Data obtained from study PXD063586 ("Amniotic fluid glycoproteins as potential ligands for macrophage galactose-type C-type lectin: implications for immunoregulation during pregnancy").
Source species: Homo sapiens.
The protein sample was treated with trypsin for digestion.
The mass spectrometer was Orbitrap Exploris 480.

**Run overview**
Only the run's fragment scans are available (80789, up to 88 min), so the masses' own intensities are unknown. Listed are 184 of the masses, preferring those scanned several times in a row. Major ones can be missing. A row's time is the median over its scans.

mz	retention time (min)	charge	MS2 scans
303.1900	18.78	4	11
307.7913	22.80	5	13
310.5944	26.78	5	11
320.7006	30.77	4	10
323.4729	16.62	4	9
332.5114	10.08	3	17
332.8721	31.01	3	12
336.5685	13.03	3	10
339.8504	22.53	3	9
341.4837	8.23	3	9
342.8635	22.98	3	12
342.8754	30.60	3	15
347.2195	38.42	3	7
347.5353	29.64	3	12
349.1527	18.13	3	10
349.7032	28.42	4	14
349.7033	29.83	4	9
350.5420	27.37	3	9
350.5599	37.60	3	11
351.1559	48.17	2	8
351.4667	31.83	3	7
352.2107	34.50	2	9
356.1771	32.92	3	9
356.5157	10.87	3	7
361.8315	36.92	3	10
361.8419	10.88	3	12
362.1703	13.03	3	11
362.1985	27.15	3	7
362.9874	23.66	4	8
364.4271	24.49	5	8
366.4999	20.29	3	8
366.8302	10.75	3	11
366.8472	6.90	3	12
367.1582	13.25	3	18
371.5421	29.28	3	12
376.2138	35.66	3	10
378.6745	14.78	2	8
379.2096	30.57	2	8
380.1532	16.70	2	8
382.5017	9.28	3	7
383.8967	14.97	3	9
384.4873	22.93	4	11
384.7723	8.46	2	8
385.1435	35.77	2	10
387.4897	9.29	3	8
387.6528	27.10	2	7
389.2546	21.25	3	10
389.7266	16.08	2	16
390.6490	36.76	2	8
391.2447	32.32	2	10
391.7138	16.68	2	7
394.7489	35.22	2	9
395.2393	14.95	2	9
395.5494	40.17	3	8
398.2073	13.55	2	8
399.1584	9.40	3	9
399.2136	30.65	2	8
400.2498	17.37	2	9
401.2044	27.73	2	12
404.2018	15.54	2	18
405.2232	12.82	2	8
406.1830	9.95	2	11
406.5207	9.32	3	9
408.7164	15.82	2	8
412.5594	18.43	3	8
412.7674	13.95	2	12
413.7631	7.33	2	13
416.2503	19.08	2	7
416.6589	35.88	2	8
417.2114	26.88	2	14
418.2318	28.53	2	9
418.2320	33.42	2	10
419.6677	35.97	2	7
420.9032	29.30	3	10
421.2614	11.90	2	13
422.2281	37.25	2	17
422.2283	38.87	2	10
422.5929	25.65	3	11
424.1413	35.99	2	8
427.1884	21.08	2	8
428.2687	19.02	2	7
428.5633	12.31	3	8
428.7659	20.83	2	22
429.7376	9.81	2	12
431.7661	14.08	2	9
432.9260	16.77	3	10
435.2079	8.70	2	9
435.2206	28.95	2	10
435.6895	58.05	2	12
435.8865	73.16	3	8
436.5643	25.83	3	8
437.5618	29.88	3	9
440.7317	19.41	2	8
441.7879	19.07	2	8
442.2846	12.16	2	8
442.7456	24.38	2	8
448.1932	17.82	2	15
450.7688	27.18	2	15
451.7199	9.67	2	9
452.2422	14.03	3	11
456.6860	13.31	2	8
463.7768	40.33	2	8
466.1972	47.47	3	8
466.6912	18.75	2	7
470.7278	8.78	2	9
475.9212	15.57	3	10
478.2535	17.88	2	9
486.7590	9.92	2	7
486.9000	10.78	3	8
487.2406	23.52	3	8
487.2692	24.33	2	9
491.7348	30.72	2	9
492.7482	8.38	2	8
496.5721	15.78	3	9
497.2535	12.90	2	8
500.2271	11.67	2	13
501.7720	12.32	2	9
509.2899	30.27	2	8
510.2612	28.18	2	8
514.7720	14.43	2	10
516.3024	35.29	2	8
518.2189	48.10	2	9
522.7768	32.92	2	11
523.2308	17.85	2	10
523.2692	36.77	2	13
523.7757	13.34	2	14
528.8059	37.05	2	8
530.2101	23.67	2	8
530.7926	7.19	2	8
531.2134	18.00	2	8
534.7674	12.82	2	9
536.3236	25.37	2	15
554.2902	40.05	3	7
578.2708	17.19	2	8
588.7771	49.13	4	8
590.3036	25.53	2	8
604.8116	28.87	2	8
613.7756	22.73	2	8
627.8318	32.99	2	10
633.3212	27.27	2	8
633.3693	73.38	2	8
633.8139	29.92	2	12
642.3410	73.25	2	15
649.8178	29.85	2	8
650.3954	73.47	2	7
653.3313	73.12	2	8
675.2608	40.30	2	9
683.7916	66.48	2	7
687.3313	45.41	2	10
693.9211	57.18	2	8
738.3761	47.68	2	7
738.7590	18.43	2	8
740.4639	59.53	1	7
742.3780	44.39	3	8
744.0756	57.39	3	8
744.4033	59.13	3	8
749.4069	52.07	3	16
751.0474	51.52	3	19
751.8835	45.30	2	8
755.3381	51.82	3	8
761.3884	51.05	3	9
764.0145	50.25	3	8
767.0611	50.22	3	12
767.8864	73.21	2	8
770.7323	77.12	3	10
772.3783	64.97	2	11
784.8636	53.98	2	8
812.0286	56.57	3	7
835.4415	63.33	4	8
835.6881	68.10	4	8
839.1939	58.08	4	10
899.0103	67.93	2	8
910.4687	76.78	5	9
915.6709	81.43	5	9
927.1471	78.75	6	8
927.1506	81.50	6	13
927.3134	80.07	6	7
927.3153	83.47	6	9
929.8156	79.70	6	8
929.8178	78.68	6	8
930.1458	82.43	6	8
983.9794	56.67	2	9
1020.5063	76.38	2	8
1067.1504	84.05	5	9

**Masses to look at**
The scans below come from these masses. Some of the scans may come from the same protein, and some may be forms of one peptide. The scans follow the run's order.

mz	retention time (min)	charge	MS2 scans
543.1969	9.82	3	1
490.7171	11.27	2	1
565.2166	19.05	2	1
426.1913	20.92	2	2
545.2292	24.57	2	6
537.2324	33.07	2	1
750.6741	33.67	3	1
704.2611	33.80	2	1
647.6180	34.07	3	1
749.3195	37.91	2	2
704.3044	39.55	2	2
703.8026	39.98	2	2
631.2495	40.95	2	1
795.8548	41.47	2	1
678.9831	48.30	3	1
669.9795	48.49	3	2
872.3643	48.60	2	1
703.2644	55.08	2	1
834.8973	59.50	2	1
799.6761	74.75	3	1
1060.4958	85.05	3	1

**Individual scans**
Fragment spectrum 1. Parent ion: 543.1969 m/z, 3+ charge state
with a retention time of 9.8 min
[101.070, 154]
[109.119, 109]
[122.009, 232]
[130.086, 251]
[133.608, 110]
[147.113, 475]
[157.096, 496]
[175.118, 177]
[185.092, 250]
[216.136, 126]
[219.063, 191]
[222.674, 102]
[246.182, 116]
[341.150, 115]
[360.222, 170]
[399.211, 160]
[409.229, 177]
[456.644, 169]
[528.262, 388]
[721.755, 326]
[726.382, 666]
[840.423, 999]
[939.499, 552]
Interpretation: SPC[Methylthio]ADTC[Methylthio]SNQEHSR at M+1, 80%
Peaks accounted for:
| m/z | ion |
|---|---|
| 101.070 | imm(Q) |
| 157.096 | a2 |
| 175.118 | y1 |
| 185.092 | b2 |
| 399.211 | y3 |
| 528.262 | y4 |
| 721.755 | y12^2 |

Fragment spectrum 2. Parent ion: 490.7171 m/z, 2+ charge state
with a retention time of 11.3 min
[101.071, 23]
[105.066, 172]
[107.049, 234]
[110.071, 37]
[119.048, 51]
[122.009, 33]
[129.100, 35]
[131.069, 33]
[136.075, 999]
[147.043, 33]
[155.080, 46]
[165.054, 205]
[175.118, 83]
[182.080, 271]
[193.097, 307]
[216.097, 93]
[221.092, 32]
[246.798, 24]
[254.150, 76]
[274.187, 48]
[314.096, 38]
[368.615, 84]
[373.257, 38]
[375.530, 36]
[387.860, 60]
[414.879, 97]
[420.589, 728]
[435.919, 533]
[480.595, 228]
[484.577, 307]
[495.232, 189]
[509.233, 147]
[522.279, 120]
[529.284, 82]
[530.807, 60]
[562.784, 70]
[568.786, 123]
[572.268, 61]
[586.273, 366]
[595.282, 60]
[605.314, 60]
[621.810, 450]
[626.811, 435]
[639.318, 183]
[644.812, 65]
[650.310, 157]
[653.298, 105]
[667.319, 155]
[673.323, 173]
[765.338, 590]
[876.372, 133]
Interpretation: SQDC[Methylthio]QVVR, 80%
Peaks accounted for:
| m/z | ion |
|---|---|
| 101.071 | imm(Q) |
| 175.118 | y1 |
| 216.097 | b2 |
| 274.187 | y2 |
| 314.096 | b3-17 |
| 373.257 | y3 |
| 650.310 | y5 |
| 765.338 | y6 |
| 876.372 | y7-17 |

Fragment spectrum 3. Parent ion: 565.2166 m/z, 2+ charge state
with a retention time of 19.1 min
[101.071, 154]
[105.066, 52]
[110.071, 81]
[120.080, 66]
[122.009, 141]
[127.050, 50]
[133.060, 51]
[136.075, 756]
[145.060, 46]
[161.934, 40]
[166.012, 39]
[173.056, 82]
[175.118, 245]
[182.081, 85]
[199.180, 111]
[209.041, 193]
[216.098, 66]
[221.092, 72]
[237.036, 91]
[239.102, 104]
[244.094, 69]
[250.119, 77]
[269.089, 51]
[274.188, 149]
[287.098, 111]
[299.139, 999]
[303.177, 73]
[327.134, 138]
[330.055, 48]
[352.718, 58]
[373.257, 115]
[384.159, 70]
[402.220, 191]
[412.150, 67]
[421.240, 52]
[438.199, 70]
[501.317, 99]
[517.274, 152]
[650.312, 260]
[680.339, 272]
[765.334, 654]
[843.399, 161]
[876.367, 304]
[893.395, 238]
Interpretation: C[Methylthio]SQDC[Methylthio]QVVR, 99%
Peaks accounted for:
| m/z | ion |
|---|---|
| 101.071 | imm(Q) |
| 122.009 | a1 |
| 175.118 | y1 |
| 209.041 | a2 |
| 237.036 | b2 |
| 274.188 | y2 |
| 373.257 | y3 |
| 438.199 | y7-18^2 |
| 501.317 | y4 |
| 650.312 | y5 |
| 765.334 | y6 |
| 876.367 | y7-17 |
| 893.395 | y7 |

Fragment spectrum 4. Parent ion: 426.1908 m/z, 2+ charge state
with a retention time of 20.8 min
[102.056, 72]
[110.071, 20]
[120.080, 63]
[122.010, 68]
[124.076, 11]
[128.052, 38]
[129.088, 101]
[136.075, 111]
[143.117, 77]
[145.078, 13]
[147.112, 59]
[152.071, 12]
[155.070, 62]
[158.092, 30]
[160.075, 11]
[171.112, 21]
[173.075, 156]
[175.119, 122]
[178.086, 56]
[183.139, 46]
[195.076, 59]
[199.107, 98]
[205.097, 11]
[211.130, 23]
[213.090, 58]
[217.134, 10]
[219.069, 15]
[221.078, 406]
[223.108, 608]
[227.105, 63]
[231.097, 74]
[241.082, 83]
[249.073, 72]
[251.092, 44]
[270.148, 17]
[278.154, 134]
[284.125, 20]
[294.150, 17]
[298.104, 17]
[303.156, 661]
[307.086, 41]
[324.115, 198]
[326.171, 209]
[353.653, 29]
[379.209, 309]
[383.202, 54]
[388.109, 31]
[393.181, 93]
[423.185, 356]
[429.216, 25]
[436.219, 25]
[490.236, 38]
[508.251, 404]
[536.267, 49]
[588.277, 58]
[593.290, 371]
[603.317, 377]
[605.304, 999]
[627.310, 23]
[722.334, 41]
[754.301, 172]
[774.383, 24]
Interpretation: EEGLVC[Methylthio]R, 99%
Peaks accounted for:
| m/z | ion |
|---|---|
| 102.056 | a1 |
| 158.092 | y1-17 |
| 175.119 | y1 |
| 231.097 | a2 |
| 241.082 | b2-18 |
| 298.104 | b3-18 |
| 307.086 | y2-17 |
| 324.115 | y2 |
| 423.185 | y3 |
| 536.267 | y4 |
| 593.290 | y5 |
| 722.334 | y6 |

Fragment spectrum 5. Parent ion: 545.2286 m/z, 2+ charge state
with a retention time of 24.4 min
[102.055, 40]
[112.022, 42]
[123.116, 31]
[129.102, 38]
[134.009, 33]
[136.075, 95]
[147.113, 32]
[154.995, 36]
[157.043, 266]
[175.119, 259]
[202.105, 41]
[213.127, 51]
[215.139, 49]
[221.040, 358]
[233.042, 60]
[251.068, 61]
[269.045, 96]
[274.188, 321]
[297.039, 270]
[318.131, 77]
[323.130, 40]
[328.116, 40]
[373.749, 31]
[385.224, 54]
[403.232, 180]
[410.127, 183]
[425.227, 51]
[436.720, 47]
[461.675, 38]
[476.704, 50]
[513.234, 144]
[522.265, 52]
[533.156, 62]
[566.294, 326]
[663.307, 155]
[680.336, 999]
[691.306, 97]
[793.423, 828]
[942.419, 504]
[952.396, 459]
Interpretation: M[Oxidation]C[Methylthio]LNYEVR, 99%
Peaks accounted for:
| m/z | ion |
|---|---|
| 102.055 | imm(E) |
| 136.075 | imm(Y) |
| 175.119 | y1 |
| 233.042 | b2-64 |
| 269.045 | a2 |
| 274.188 | y2 |
| 297.039 | b2 |
| 385.224 | y3-18 |
| 403.232 | y3 |
| 410.127 | b3 |
| 513.234 | precursor-64^2 |
| 566.294 | y4 |
| 663.307 | y5-17 |
| 680.336 | y5 |
| 793.423 | y6 |
| 942.419 | y7 |

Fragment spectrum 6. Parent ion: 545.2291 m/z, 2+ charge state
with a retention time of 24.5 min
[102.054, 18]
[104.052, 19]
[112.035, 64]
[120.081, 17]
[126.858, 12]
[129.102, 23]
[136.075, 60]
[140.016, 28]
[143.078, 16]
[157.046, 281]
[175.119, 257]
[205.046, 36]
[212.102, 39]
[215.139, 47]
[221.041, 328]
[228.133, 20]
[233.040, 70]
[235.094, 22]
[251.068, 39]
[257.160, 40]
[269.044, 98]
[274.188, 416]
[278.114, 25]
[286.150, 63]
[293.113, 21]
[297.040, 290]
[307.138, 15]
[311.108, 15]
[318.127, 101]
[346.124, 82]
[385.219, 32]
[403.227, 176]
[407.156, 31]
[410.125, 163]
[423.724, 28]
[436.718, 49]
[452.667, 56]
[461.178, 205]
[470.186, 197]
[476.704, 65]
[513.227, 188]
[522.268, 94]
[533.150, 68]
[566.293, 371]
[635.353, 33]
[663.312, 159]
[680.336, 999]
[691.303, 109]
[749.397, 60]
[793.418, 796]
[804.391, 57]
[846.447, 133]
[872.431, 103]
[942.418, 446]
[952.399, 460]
The same precursor as scan 5 and at about the same time. Shared peaks include scan 5's b3, y1, y2, y3, y4, y5, y6 and y7.
Interpretation: M[Oxidation]C[Methylthio]LNYEVR, 99%
Peaks accounted for:
| m/z | ion |
|---|---|
| 102.054 | imm(E) |
| 104.052 | imm(M) |
| 136.075 | imm(Y) |
| 175.119 | y1 |
| 228.133 | int LN |
| 233.040 | b2-64 |
| 257.160 | y2-17 |
| 269.044 | a2 |
| 274.188 | y2 |
| 278.114 | int NY |
| 293.113 | int YE |
| 297.040 | b2 |
| 346.124 | b3-64 |
| 385.219 | y3-18 |
| 403.227 | y3 |
| 407.156 | int NYE |
| 410.125 | b3 |
| 513.227 | precursor-64^2 |
| 566.293 | y4 |
| 663.312 | y5-17 |
| 680.336 | y5 |
| 793.418 | y6 |
| 942.418 | y7 |

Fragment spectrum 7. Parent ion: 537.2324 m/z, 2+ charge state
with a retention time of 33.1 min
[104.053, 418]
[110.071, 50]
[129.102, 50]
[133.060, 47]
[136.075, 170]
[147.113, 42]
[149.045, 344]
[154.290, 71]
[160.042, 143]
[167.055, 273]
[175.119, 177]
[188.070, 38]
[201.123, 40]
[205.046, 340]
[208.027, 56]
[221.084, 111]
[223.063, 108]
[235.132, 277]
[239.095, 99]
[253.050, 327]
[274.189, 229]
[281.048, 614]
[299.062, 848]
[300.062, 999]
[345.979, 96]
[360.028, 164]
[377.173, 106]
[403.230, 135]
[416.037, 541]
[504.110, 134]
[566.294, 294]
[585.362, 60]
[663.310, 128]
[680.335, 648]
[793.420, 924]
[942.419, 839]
Against scan 5, this peptide measures about 15.99 Da lighter. The peaks in common include scan 5's y1, y2, y3, y4, y5, y6 and y7. Moved by the same mass: scan 5's b2 to 281.048.
Interpretation: MC[Methylthio]LNYEVR, 99%
Peaks accounted for:
| m/z | ion |
|---|---|
| 104.053 | imm(M) |
| 136.075 | imm(Y) |
| 175.119 | y1 |
| 253.050 | a2 |
| 274.189 | y2 |
| 281.048 | b2 |
| 403.230 | y3 |
| 566.294 | y4 |
| 663.310 | y5-17 |
| 680.335 | y5 |
| 793.420 | y6 |
| 942.419 | y7 |

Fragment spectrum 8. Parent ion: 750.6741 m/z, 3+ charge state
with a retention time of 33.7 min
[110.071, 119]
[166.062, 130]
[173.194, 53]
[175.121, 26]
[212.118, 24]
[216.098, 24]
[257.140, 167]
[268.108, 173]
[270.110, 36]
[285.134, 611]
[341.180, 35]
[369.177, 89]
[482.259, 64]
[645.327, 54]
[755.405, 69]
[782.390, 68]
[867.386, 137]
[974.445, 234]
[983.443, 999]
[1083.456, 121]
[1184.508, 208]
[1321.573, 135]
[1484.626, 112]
Interpretation: FHPGDVIYHTTDGTGGC[Methylthio]ISAR, 90%
Peaks accounted for:
| m/z | ion |
|---|---|
| 110.071 | imm(H) |
| 175.121 | y1 |
| 216.098 | int GTG |
| 257.140 | a2 |
| 270.110 | int PGD |
| 285.134 | b2 |
| 369.177 | int PGDV |
| 482.259 | int PGDVI |
| 645.327 | int PGDVIY |
| 867.386 | y9 |
| 974.445 | y19-18^2 |
| 983.443 | y19^2 |
| 1083.456 | y11 |
| 1184.508 | y12 |
| 1321.573 | y13 |
| 1484.626 | y14 |

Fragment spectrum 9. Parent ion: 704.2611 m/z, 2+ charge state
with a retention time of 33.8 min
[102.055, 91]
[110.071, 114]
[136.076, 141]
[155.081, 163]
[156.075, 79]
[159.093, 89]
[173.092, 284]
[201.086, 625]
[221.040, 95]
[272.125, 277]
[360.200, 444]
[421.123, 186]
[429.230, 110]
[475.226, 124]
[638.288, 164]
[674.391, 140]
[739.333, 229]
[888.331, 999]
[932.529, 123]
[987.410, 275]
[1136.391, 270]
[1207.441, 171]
Interpretation: AEAC[Methylthio]VC[Methylthio]TYN[Deamidated]GQR, 98%
Peaks accounted for:
| m/z | ion |
|---|---|
| 102.055 | imm(E) |
| 136.076 | imm(Y) |
| 173.092 | a2 |
| 201.086 | b2 |
| 221.040 | int AC[Methylthio] |
| 272.125 | b3 |
| 360.200 | y3 |
| 421.123 | b4 |
| 475.226 | y4 |
| 638.288 | y5 |
| 739.333 | y6 |
| 888.331 | y7 |
| 987.410 | y8 |
| 1136.391 | y9 |
| 1207.441 | y10 |

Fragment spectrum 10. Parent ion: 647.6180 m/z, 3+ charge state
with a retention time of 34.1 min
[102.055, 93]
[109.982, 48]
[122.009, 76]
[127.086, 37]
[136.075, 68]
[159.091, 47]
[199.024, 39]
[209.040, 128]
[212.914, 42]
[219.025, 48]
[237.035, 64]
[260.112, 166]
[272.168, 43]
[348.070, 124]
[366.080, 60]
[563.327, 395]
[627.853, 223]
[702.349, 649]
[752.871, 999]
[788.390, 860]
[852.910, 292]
Interpretation: C[Methylthio]SEATC[Methylthio]EGNNVISLRPR, 90%
Peaks accounted for:
| m/z | ion |
|---|---|
| 102.055 | imm(E) |
| 122.009 | a1 |
| 209.040 | a2 |
| 219.025 | b2-18 |
| 237.035 | b2 |
| 272.168 | y2 |
| 348.070 | b3-18 |
| 366.080 | b3 |
| 563.327 | y10^2 |
| 627.853 | y11^2 |
| 702.349 | y12^2 |
| 752.871 | y13^2 |
| 788.390 | y14^2 |
| 852.910 | y15^2 |

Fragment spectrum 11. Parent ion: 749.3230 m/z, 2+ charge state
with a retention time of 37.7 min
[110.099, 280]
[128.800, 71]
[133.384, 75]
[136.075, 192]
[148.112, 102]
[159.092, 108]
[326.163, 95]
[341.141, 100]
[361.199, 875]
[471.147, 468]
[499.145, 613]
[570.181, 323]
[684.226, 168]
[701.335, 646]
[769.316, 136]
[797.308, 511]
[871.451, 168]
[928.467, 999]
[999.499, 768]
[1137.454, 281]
Interpretation: [Gln->pyro-Glu]-QC[Methylthio]THAGGLPQDWR, 99%
Peaks accounted for:
| m/z | ion |
|---|---|
| 159.092 | imm(W) |
| 361.199 | y2 |
| 471.147 | a4 |
| 499.145 | b4 |
| 570.181 | b5 |
| 684.226 | b7 |
| 701.335 | y5 |
| 769.316 | a8 |
| 797.308 | b8 |
| 871.451 | y7 |
| 928.467 | y8 |
| 999.499 | y9 |
| 1137.454 | b11 |

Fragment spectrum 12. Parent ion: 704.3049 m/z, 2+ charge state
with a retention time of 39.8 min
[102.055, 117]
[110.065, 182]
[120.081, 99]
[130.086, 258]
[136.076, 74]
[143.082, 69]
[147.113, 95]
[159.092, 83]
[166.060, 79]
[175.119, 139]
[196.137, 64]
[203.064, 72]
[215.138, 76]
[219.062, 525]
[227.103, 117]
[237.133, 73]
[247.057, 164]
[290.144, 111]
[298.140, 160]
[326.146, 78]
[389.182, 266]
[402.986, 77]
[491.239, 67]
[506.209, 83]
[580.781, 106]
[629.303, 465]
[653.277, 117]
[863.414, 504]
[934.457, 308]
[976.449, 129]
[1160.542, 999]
Interpretation: C[Methylthio]PPEAPIFDEDK at M+1, 99%
Peaks accounted for:
| m/z | ion |
|---|---|
| 102.055 | imm(E) |
| 120.081 | imm(F) |
| 130.086 | y1-17 |
| 147.113 | y1 |
| 219.062 | a2 |
| 227.103 | int PE |
| 247.057 | b2 |
| 298.140 | int PEA |
| 506.209 | y4 |
| 580.781 | y10^2 |
| 629.303 | y11^2 |
| 653.277 | y5 |
| 863.414 | y7 |
| 934.457 | y8 |
| 1160.542 | y10 |

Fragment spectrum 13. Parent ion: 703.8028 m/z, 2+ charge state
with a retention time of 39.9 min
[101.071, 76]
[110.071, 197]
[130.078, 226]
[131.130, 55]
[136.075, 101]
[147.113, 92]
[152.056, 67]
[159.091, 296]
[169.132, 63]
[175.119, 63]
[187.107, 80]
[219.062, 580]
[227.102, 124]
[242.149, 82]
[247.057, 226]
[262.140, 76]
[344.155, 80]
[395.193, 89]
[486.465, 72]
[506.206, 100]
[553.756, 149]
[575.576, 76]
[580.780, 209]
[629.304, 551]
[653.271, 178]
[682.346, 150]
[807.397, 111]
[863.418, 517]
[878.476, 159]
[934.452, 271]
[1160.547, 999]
Interpretation: C[Methylthio]PPEAPIFDEDK, 99%
Peaks accounted for:
| m/z | ion |
|---|---|
| 147.113 | y1 |
| 219.062 | a2 |
| 227.102 | int PE |
| 247.057 | b2 |
| 262.140 | y2 |
| 395.193 | int PPEA |
| 506.206 | y4 |
| 580.780 | y10^2 |
| 629.304 | y11^2 |
| 653.271 | y5 |
| 863.418 | y7 |
| 934.452 | y8 |
| 1160.547 | y10 |

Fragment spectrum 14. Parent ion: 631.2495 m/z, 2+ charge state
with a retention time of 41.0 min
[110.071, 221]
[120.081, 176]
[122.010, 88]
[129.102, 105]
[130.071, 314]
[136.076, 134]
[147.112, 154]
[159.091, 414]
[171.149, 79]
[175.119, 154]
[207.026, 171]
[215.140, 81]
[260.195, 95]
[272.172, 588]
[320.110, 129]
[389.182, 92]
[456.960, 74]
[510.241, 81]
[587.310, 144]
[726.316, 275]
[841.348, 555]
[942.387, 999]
Interpretation: C[Methylthio]GLTDSETC[Methylthio]LK, 99%
Peaks accounted for:
| m/z | ion |
|---|---|
| 122.010 | a1 |
| 129.102 | y1-18 |
| 147.112 | y1 |
| 207.026 | b2 |
| 215.140 | int LT |
| 260.195 | y2 |
| 320.110 | b3 |
| 510.241 | y4 |
| 726.316 | y6 |
| 841.348 | y7 |
| 942.387 | y8 |

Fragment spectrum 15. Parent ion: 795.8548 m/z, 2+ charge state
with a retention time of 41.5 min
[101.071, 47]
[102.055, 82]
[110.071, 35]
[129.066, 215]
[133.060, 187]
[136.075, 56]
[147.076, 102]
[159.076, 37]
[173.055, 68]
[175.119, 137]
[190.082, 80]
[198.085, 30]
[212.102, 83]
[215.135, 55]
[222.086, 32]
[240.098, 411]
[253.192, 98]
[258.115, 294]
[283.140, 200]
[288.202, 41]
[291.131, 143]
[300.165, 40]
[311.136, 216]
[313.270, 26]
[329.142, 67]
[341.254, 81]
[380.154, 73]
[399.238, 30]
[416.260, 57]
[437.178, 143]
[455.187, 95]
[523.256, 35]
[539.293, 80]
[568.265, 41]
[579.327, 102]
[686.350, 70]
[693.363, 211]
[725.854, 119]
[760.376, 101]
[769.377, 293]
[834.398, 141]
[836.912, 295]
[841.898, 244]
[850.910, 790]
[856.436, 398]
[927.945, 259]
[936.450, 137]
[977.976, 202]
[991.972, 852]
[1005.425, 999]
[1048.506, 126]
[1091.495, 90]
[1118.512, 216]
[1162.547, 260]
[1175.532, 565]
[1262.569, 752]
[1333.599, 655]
Interpretation: EQASGLC[Methylthio]YNYQIR, 99%
Peaks accounted for:
| m/z | ion |
|---|---|
| 101.071 | imm(Q) |
| 102.055 | a1 |
| 136.075 | imm(Y) |
| 159.076 | int AS |
| 175.119 | y1 |
| 240.098 | b2-18 |
| 288.202 | y2 |
| 311.136 | b3-18 |
| 329.142 | b3 |
| 399.238 | y3-17 |
| 416.260 | y3 |
| 455.187 | b5-18 |
| 568.265 | b6-18 |
| 579.327 | y4 |
| 693.363 | y5 |
| 856.436 | y6 |
| 1005.425 | y7 |
| 1118.512 | y8 |
| 1175.532 | y9 |
| 1262.569 | y10 |
| 1333.599 | y11 |

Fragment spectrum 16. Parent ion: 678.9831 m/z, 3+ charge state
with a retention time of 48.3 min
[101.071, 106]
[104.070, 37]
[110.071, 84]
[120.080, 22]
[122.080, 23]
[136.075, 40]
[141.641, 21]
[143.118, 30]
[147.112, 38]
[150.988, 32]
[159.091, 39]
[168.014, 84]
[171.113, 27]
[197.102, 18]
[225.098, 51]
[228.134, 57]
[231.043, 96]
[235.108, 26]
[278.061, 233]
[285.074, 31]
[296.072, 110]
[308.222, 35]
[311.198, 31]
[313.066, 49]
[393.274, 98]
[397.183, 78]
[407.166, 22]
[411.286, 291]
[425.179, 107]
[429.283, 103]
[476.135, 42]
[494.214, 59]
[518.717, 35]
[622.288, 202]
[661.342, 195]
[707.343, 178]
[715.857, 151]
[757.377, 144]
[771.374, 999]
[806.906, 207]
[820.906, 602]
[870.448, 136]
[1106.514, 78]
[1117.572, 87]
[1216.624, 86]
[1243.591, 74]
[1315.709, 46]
Interpretation: AESHPEVNIEHLGQVVQC[Methylthio], 90%
Peaks accounted for:
| m/z | ion |
|---|---|
| 101.071 | imm(Q) |
| 110.071 | imm(H) |
| 143.118 | int LG-28 |
| 168.014 | y1 |
| 171.113 | int LG |
| 197.102 | int SH-28 |
| 225.098 | int SH |
| 228.134 | int NI |
| 278.061 | y2-18 |
| 296.072 | y2 |
| 397.183 | a4 |
| 407.166 | b4-18 |
| 425.179 | b4 |
| 494.214 | y4 |
| 622.288 | b11^2 |
| 707.343 | b13^2 |
| 771.374 | b14^2 |
| 820.906 | b15^2 |
| 870.448 | b16^2 |
| 1106.514 | b10 |
| 1243.591 | b11 |

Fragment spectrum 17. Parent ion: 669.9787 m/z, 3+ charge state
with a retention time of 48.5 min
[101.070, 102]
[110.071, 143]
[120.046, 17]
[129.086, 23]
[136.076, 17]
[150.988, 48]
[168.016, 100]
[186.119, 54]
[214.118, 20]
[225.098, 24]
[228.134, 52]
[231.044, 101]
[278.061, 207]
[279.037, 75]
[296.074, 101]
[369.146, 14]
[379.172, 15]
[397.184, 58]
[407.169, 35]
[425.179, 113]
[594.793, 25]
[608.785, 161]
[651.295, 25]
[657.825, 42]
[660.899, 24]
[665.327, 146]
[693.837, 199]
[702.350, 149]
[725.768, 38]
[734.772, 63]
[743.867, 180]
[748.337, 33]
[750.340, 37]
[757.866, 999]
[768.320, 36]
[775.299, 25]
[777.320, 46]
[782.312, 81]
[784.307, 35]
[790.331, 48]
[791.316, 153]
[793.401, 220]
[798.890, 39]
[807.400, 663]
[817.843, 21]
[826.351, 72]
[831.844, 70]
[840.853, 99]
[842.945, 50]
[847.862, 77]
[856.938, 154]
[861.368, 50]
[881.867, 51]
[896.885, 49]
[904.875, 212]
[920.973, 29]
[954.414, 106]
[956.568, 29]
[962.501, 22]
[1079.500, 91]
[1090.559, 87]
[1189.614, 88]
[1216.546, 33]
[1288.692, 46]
Interpretation: AESHPEVSIEHLGQVVQC[Methylthio], 99%
Peaks accounted for:
| m/z | ion |
|---|---|
| 101.070 | imm(Q) |
| 110.071 | imm(H) |
| 168.016 | y1 |
| 225.098 | int SH |
| 228.134 | int QV |
| 278.061 | y2-18 |
| 296.074 | y2 |
| 397.184 | a4 |
| 407.169 | b4-18 |
| 425.179 | b4 |
| 608.785 | b11^2 |
| 665.327 | b12^2 |
| 693.837 | b13^2 |
| 743.867 | y13^2 |
| 750.340 | b7 |
| 757.866 | b14^2 |
| 798.890 | b15-17^2 |
| 807.400 | b15^2 |
| 856.938 | b16^2 |
| 920.973 | b17^2 |
| 1079.500 | b10 |
| 1216.546 | b11 |

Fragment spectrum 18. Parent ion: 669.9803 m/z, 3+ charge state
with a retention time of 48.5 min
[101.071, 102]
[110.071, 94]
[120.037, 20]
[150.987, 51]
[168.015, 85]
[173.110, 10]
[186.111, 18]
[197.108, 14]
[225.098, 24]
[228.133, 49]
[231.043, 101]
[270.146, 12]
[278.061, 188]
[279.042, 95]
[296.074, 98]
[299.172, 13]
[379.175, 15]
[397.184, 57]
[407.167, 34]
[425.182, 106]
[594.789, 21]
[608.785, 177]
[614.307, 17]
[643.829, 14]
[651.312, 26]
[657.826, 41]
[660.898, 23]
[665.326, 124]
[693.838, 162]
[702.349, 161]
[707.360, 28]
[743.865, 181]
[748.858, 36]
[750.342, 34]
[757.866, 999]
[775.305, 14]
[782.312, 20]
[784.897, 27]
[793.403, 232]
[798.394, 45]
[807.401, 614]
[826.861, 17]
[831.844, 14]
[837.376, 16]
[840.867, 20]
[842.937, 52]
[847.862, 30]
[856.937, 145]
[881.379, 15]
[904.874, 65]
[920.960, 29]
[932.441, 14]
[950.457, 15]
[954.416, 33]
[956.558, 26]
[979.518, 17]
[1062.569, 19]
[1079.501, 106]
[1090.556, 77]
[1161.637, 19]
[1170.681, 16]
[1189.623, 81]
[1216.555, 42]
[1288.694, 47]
The same precursor as scan 17 and at about the same time. The peaks in common include scan 17's b12^2, b13^2, b14^2, b15^2, b16^2, b17^2, y1 and y2.
Interpretation: AESHPEVSIEHLGQVVQC[Methylthio], 99%
Peaks accounted for:
| m/z | ion |
|---|---|
| 101.071 | imm(Q) |
| 110.071 | imm(H) |
| 168.015 | y1 |
| 225.098 | int SH |
| 228.133 | int QV |
| 278.061 | y2-18 |
| 296.074 | y2 |
| 299.172 | int LGQ |
| 397.184 | a4 |
| 407.167 | b4-18 |
| 425.182 | b4 |
| 608.785 | b11^2 |
| 665.326 | b12^2 |
| 693.838 | b13^2 |
| 748.858 | b14-18^2 |
| 750.342 | b7 |
| 757.866 | b14^2 |
| 798.394 | b15-18^2 |
| 807.401 | b15^2 |
| 837.376 | b8 |
| 856.937 | b16^2 |
| 920.960 | b17^2 |
| 932.441 | b9-18 |
| 950.457 | b9 |
| 1079.501 | b10 |
| 1216.555 | b11 |

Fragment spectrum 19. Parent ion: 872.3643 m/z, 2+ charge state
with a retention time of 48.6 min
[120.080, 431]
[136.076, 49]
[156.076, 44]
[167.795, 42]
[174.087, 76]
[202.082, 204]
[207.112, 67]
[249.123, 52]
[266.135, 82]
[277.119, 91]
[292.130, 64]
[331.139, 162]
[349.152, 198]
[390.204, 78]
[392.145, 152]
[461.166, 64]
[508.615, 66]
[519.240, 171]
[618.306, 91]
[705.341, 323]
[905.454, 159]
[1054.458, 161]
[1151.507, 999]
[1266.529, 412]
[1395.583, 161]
Interpretation: NSFEDPC[Methylthio]SLSVENEK, 99%
Peaks accounted for:
| m/z | ion |
|---|---|
| 120.080 | imm(F) |
| 174.087 | a2 |
| 202.082 | b2 |
| 249.123 | int FE-28 |
| 277.119 | int FE |
| 331.139 | b3-18 |
| 349.152 | b3 |
| 390.204 | y3 |
| 392.145 | int FED |
| 461.166 | b4-17 |
| 519.240 | y4 |
| 618.306 | y5 |
| 705.341 | y6 |
| 905.454 | y8 |
| 1054.458 | y9 |
| 1151.507 | y10 |
| 1266.529 | y11 |
| 1395.583 | y12 |

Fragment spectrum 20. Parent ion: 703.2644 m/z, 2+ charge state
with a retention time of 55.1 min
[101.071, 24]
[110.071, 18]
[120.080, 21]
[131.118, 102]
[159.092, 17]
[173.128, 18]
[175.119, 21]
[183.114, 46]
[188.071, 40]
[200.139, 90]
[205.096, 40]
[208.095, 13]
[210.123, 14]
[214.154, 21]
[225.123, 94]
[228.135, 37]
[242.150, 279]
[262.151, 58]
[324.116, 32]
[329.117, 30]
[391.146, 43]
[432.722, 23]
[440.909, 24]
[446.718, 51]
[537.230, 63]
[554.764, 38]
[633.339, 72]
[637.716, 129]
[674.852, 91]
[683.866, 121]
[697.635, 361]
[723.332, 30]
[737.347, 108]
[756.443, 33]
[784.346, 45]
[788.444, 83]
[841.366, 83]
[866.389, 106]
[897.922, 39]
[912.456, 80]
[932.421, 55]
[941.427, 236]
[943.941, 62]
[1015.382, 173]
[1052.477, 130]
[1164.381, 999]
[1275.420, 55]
Interpretation: IQC[Methylthio]C[Methylthio]ETVNVC[Methylthio]R, 99%
Peaks accounted for:
| m/z | ion |
|---|---|
| 101.071 | imm(Q) |
| 175.119 | y1 |
| 214.154 | a2 |
| 225.123 | b2-17 |
| 242.150 | b2 |
| 324.116 | y2 |
| 391.146 | b3 |
| 537.230 | y4 |
| 637.716 | y10-18^2 |
| 737.347 | y6 |
| 866.389 | y7 |
| 1015.382 | y8 |
| 1164.381 | y9 |
| 1275.420 | y10-17 |

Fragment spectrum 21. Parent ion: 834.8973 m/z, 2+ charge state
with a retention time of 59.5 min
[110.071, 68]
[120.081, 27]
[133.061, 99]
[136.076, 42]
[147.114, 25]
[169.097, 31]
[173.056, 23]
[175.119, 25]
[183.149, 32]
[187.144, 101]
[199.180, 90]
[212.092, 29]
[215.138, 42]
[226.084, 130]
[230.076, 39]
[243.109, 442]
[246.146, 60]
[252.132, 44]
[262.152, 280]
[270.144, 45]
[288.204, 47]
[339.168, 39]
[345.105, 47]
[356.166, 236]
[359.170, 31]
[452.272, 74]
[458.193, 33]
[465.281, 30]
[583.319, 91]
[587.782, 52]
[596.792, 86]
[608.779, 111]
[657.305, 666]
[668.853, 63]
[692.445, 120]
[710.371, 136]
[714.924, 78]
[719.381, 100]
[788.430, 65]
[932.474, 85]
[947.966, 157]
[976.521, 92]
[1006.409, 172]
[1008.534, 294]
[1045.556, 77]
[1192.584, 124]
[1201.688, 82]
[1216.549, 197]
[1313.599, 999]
Interpretation: NQLPPIC[Methylthio]YNYEIR, 99%
Peaks accounted for:
| m/z | ion |
|---|---|
| 136.076 | imm(Y) |
| 175.119 | y1 |
| 226.084 | b2-17 |
| 243.109 | b2 |
| 288.204 | y2 |
| 339.168 | b3-17 |
| 608.779 | y9^2 |
| 657.305 | y10^2 |
| 1006.409 | y7 |
| 1216.549 | y9 |
| 1313.599 | y10 |

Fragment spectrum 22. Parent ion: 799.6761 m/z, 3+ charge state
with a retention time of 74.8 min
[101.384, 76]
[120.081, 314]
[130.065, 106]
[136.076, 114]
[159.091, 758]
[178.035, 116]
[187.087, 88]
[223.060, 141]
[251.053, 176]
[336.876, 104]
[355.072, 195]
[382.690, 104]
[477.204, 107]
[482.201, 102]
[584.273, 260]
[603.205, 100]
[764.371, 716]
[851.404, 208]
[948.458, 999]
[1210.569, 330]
Interpretation: C[Methylthio]TWTTWFDVDFPSPGPHGGDK at M+1, 90%
Peaks accounted for:
| m/z | ion |
|---|---|
| 120.081 | imm(F) |
| 159.091 | imm(W) |
| 223.060 | a2 |
| 251.053 | b2 |
| 382.690 | y8^2 |
| 764.371 | y8 |
| 851.404 | y9 |
| 948.458 | y10 |

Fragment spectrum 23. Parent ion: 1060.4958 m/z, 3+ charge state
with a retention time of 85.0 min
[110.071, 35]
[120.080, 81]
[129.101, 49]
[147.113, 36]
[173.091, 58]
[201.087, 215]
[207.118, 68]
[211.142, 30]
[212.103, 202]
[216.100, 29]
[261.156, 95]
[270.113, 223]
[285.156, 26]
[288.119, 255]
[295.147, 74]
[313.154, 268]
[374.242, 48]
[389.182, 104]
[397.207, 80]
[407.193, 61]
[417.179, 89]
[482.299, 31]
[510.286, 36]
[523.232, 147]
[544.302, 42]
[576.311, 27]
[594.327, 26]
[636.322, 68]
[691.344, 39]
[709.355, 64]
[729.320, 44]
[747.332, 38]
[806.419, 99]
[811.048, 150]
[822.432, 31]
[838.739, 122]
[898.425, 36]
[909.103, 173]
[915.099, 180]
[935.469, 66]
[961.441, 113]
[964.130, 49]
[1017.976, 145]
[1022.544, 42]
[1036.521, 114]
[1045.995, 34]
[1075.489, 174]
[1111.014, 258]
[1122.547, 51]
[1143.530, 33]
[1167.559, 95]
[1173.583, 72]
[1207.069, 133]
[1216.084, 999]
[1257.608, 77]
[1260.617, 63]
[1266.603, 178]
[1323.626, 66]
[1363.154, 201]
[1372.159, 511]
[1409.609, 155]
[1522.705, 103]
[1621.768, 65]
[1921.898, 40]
Interpretation: AESFPNTPLADLGQDVIC[Methylthio]SHTEGLIC[Methylthio]LNK at M+2, 99%
Peaks accounted for:
| m/z | ion |
|---|---|
| 110.071 | imm(H) |
| 120.080 | imm(F) |
| 129.101 | y1-18 |
| 147.113 | y1 |
| 173.091 | a2 |
| 201.087 | b2 |
| 212.103 | int PN |
| 216.100 | int NT |
| 261.156 | y2 |
| 270.113 | b3-18 |
| 288.119 | b3 |
| 313.154 | int PNT |
| 374.242 | y3 |
| 397.207 | int PLAD |
| 417.179 | b4-18 |
| 523.232 | y4 |
| 594.327 | int PNTPLA |
| 636.322 | y5 |
| 729.320 | b7-18 |
| 747.332 | b7 |
| 806.419 | y7 |
| 935.469 | y8 |
| 961.441 | y17^2 |
| 964.130 | y26^3 |
| 1017.976 | y18^2 |
| 1036.521 | y9 |
| 1075.489 | y19^2 |
| 1111.014 | y20^2 |
| 1143.530 | b11 |
| 1167.559 | y21^2 |
| 1173.583 | y10 |
| 1207.069 | y22-18^2 |
| 1216.084 | y22^2 |
| 1257.608 | y23-18^2 |
| 1260.617 | y11 |
| 1266.603 | y23^2 |
| 1323.626 | y24^2 |
| 1363.154 | y25-18^2 |
| 1372.159 | y25^2 |
| 1409.609 | y12 |
| 1522.705 | y13 |
| 1621.768 | y14 |
| 1921.898 | y17 |

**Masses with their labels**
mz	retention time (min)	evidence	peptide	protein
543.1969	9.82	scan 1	SPC[Methylthio]ADTC[Methylthio]SNQEHSR at M+1 (uncertain)	MUC5AC, if the peptide is right
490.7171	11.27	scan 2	SQDC[Methylthio]QVVR (uncertain)	MUC5AC, if the peptide is right
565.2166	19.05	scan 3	C[Methylthio]SQDC[Methylthio]QVVR	MUC5AC
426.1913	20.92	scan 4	EEGLVC[Methylthio]R	MUC5AC
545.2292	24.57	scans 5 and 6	M[Oxidation]C[Methylthio]LNYEVR	MUC5AC
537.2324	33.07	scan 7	MC[Methylthio]LNYEVR	MUC5AC
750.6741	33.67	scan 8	FHPGDVIYHTTDGTGGC[Methylthio]ISAR	MUC5AC
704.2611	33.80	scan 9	AEAC[Methylthio]VC[Methylthio]TYN[Deamidated]GQR	MUC5AC
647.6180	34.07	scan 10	C[Methylthio]SEATC[Methylthio]EGNNVISLRPR	MUC5AC
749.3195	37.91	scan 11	[Gln->pyro-Glu]-QC[Methylthio]THAGGLPQDWR	MUC5AC
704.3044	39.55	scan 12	C[Methylthio]PPEAPIFDEDK at M+1	MUC5AC
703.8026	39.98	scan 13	C[Methylthio]PPEAPIFDEDK	MUC5AC
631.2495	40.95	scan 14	C[Methylthio]GLTDSETC[Methylthio]LK	MUC5AC
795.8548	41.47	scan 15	EQASGLC[Methylthio]YNYQIR	MUC5AC
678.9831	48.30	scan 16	AESHPEVNIEHLGQVVQC[Methylthio]	MUC5AC
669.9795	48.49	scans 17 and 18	AESHPEVSIEHLGQVVQC[Methylthio]	MUC5AC
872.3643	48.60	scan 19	NSFEDPC[Methylthio]SLSVENEK	MUC5AC
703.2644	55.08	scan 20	IQC[Methylthio]C[Methylthio]ETVNVC[Methylthio]R	MUC5AC
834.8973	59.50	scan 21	NQLPPIC[Methylthio]YNYEIR	MUC5AC
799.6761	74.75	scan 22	C[Methylthio]TWTTWFDVDFPSPGPHGGDK at M+1	MUC5AC
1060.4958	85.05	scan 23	AESFPNTPLADLGQDVIC[Methylthio]SHTEGLIC[Methylthio]LNK at M+2	MUC5AC

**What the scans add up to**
- Scans 3, 4, 5, 6, 7, 8, 9, 10, 11, 12, 13, 14, 15, 16, 17, 18, 19, 20, 21, 22 and 23: 17 peptides of Mucin-5AC (MUC5AC, P98088). These scans cover residues 317-329, 478-488, 611-625, 1210-1221, 1272-1304, 1460-1472, 1626-1678, 1814-1820, 1830-1837, 2120-2140, 3273-3290, 4678-4695, 4812-4820 and 4870-4886 of its 5654 residues. Scans 1 and 2 may belong here too.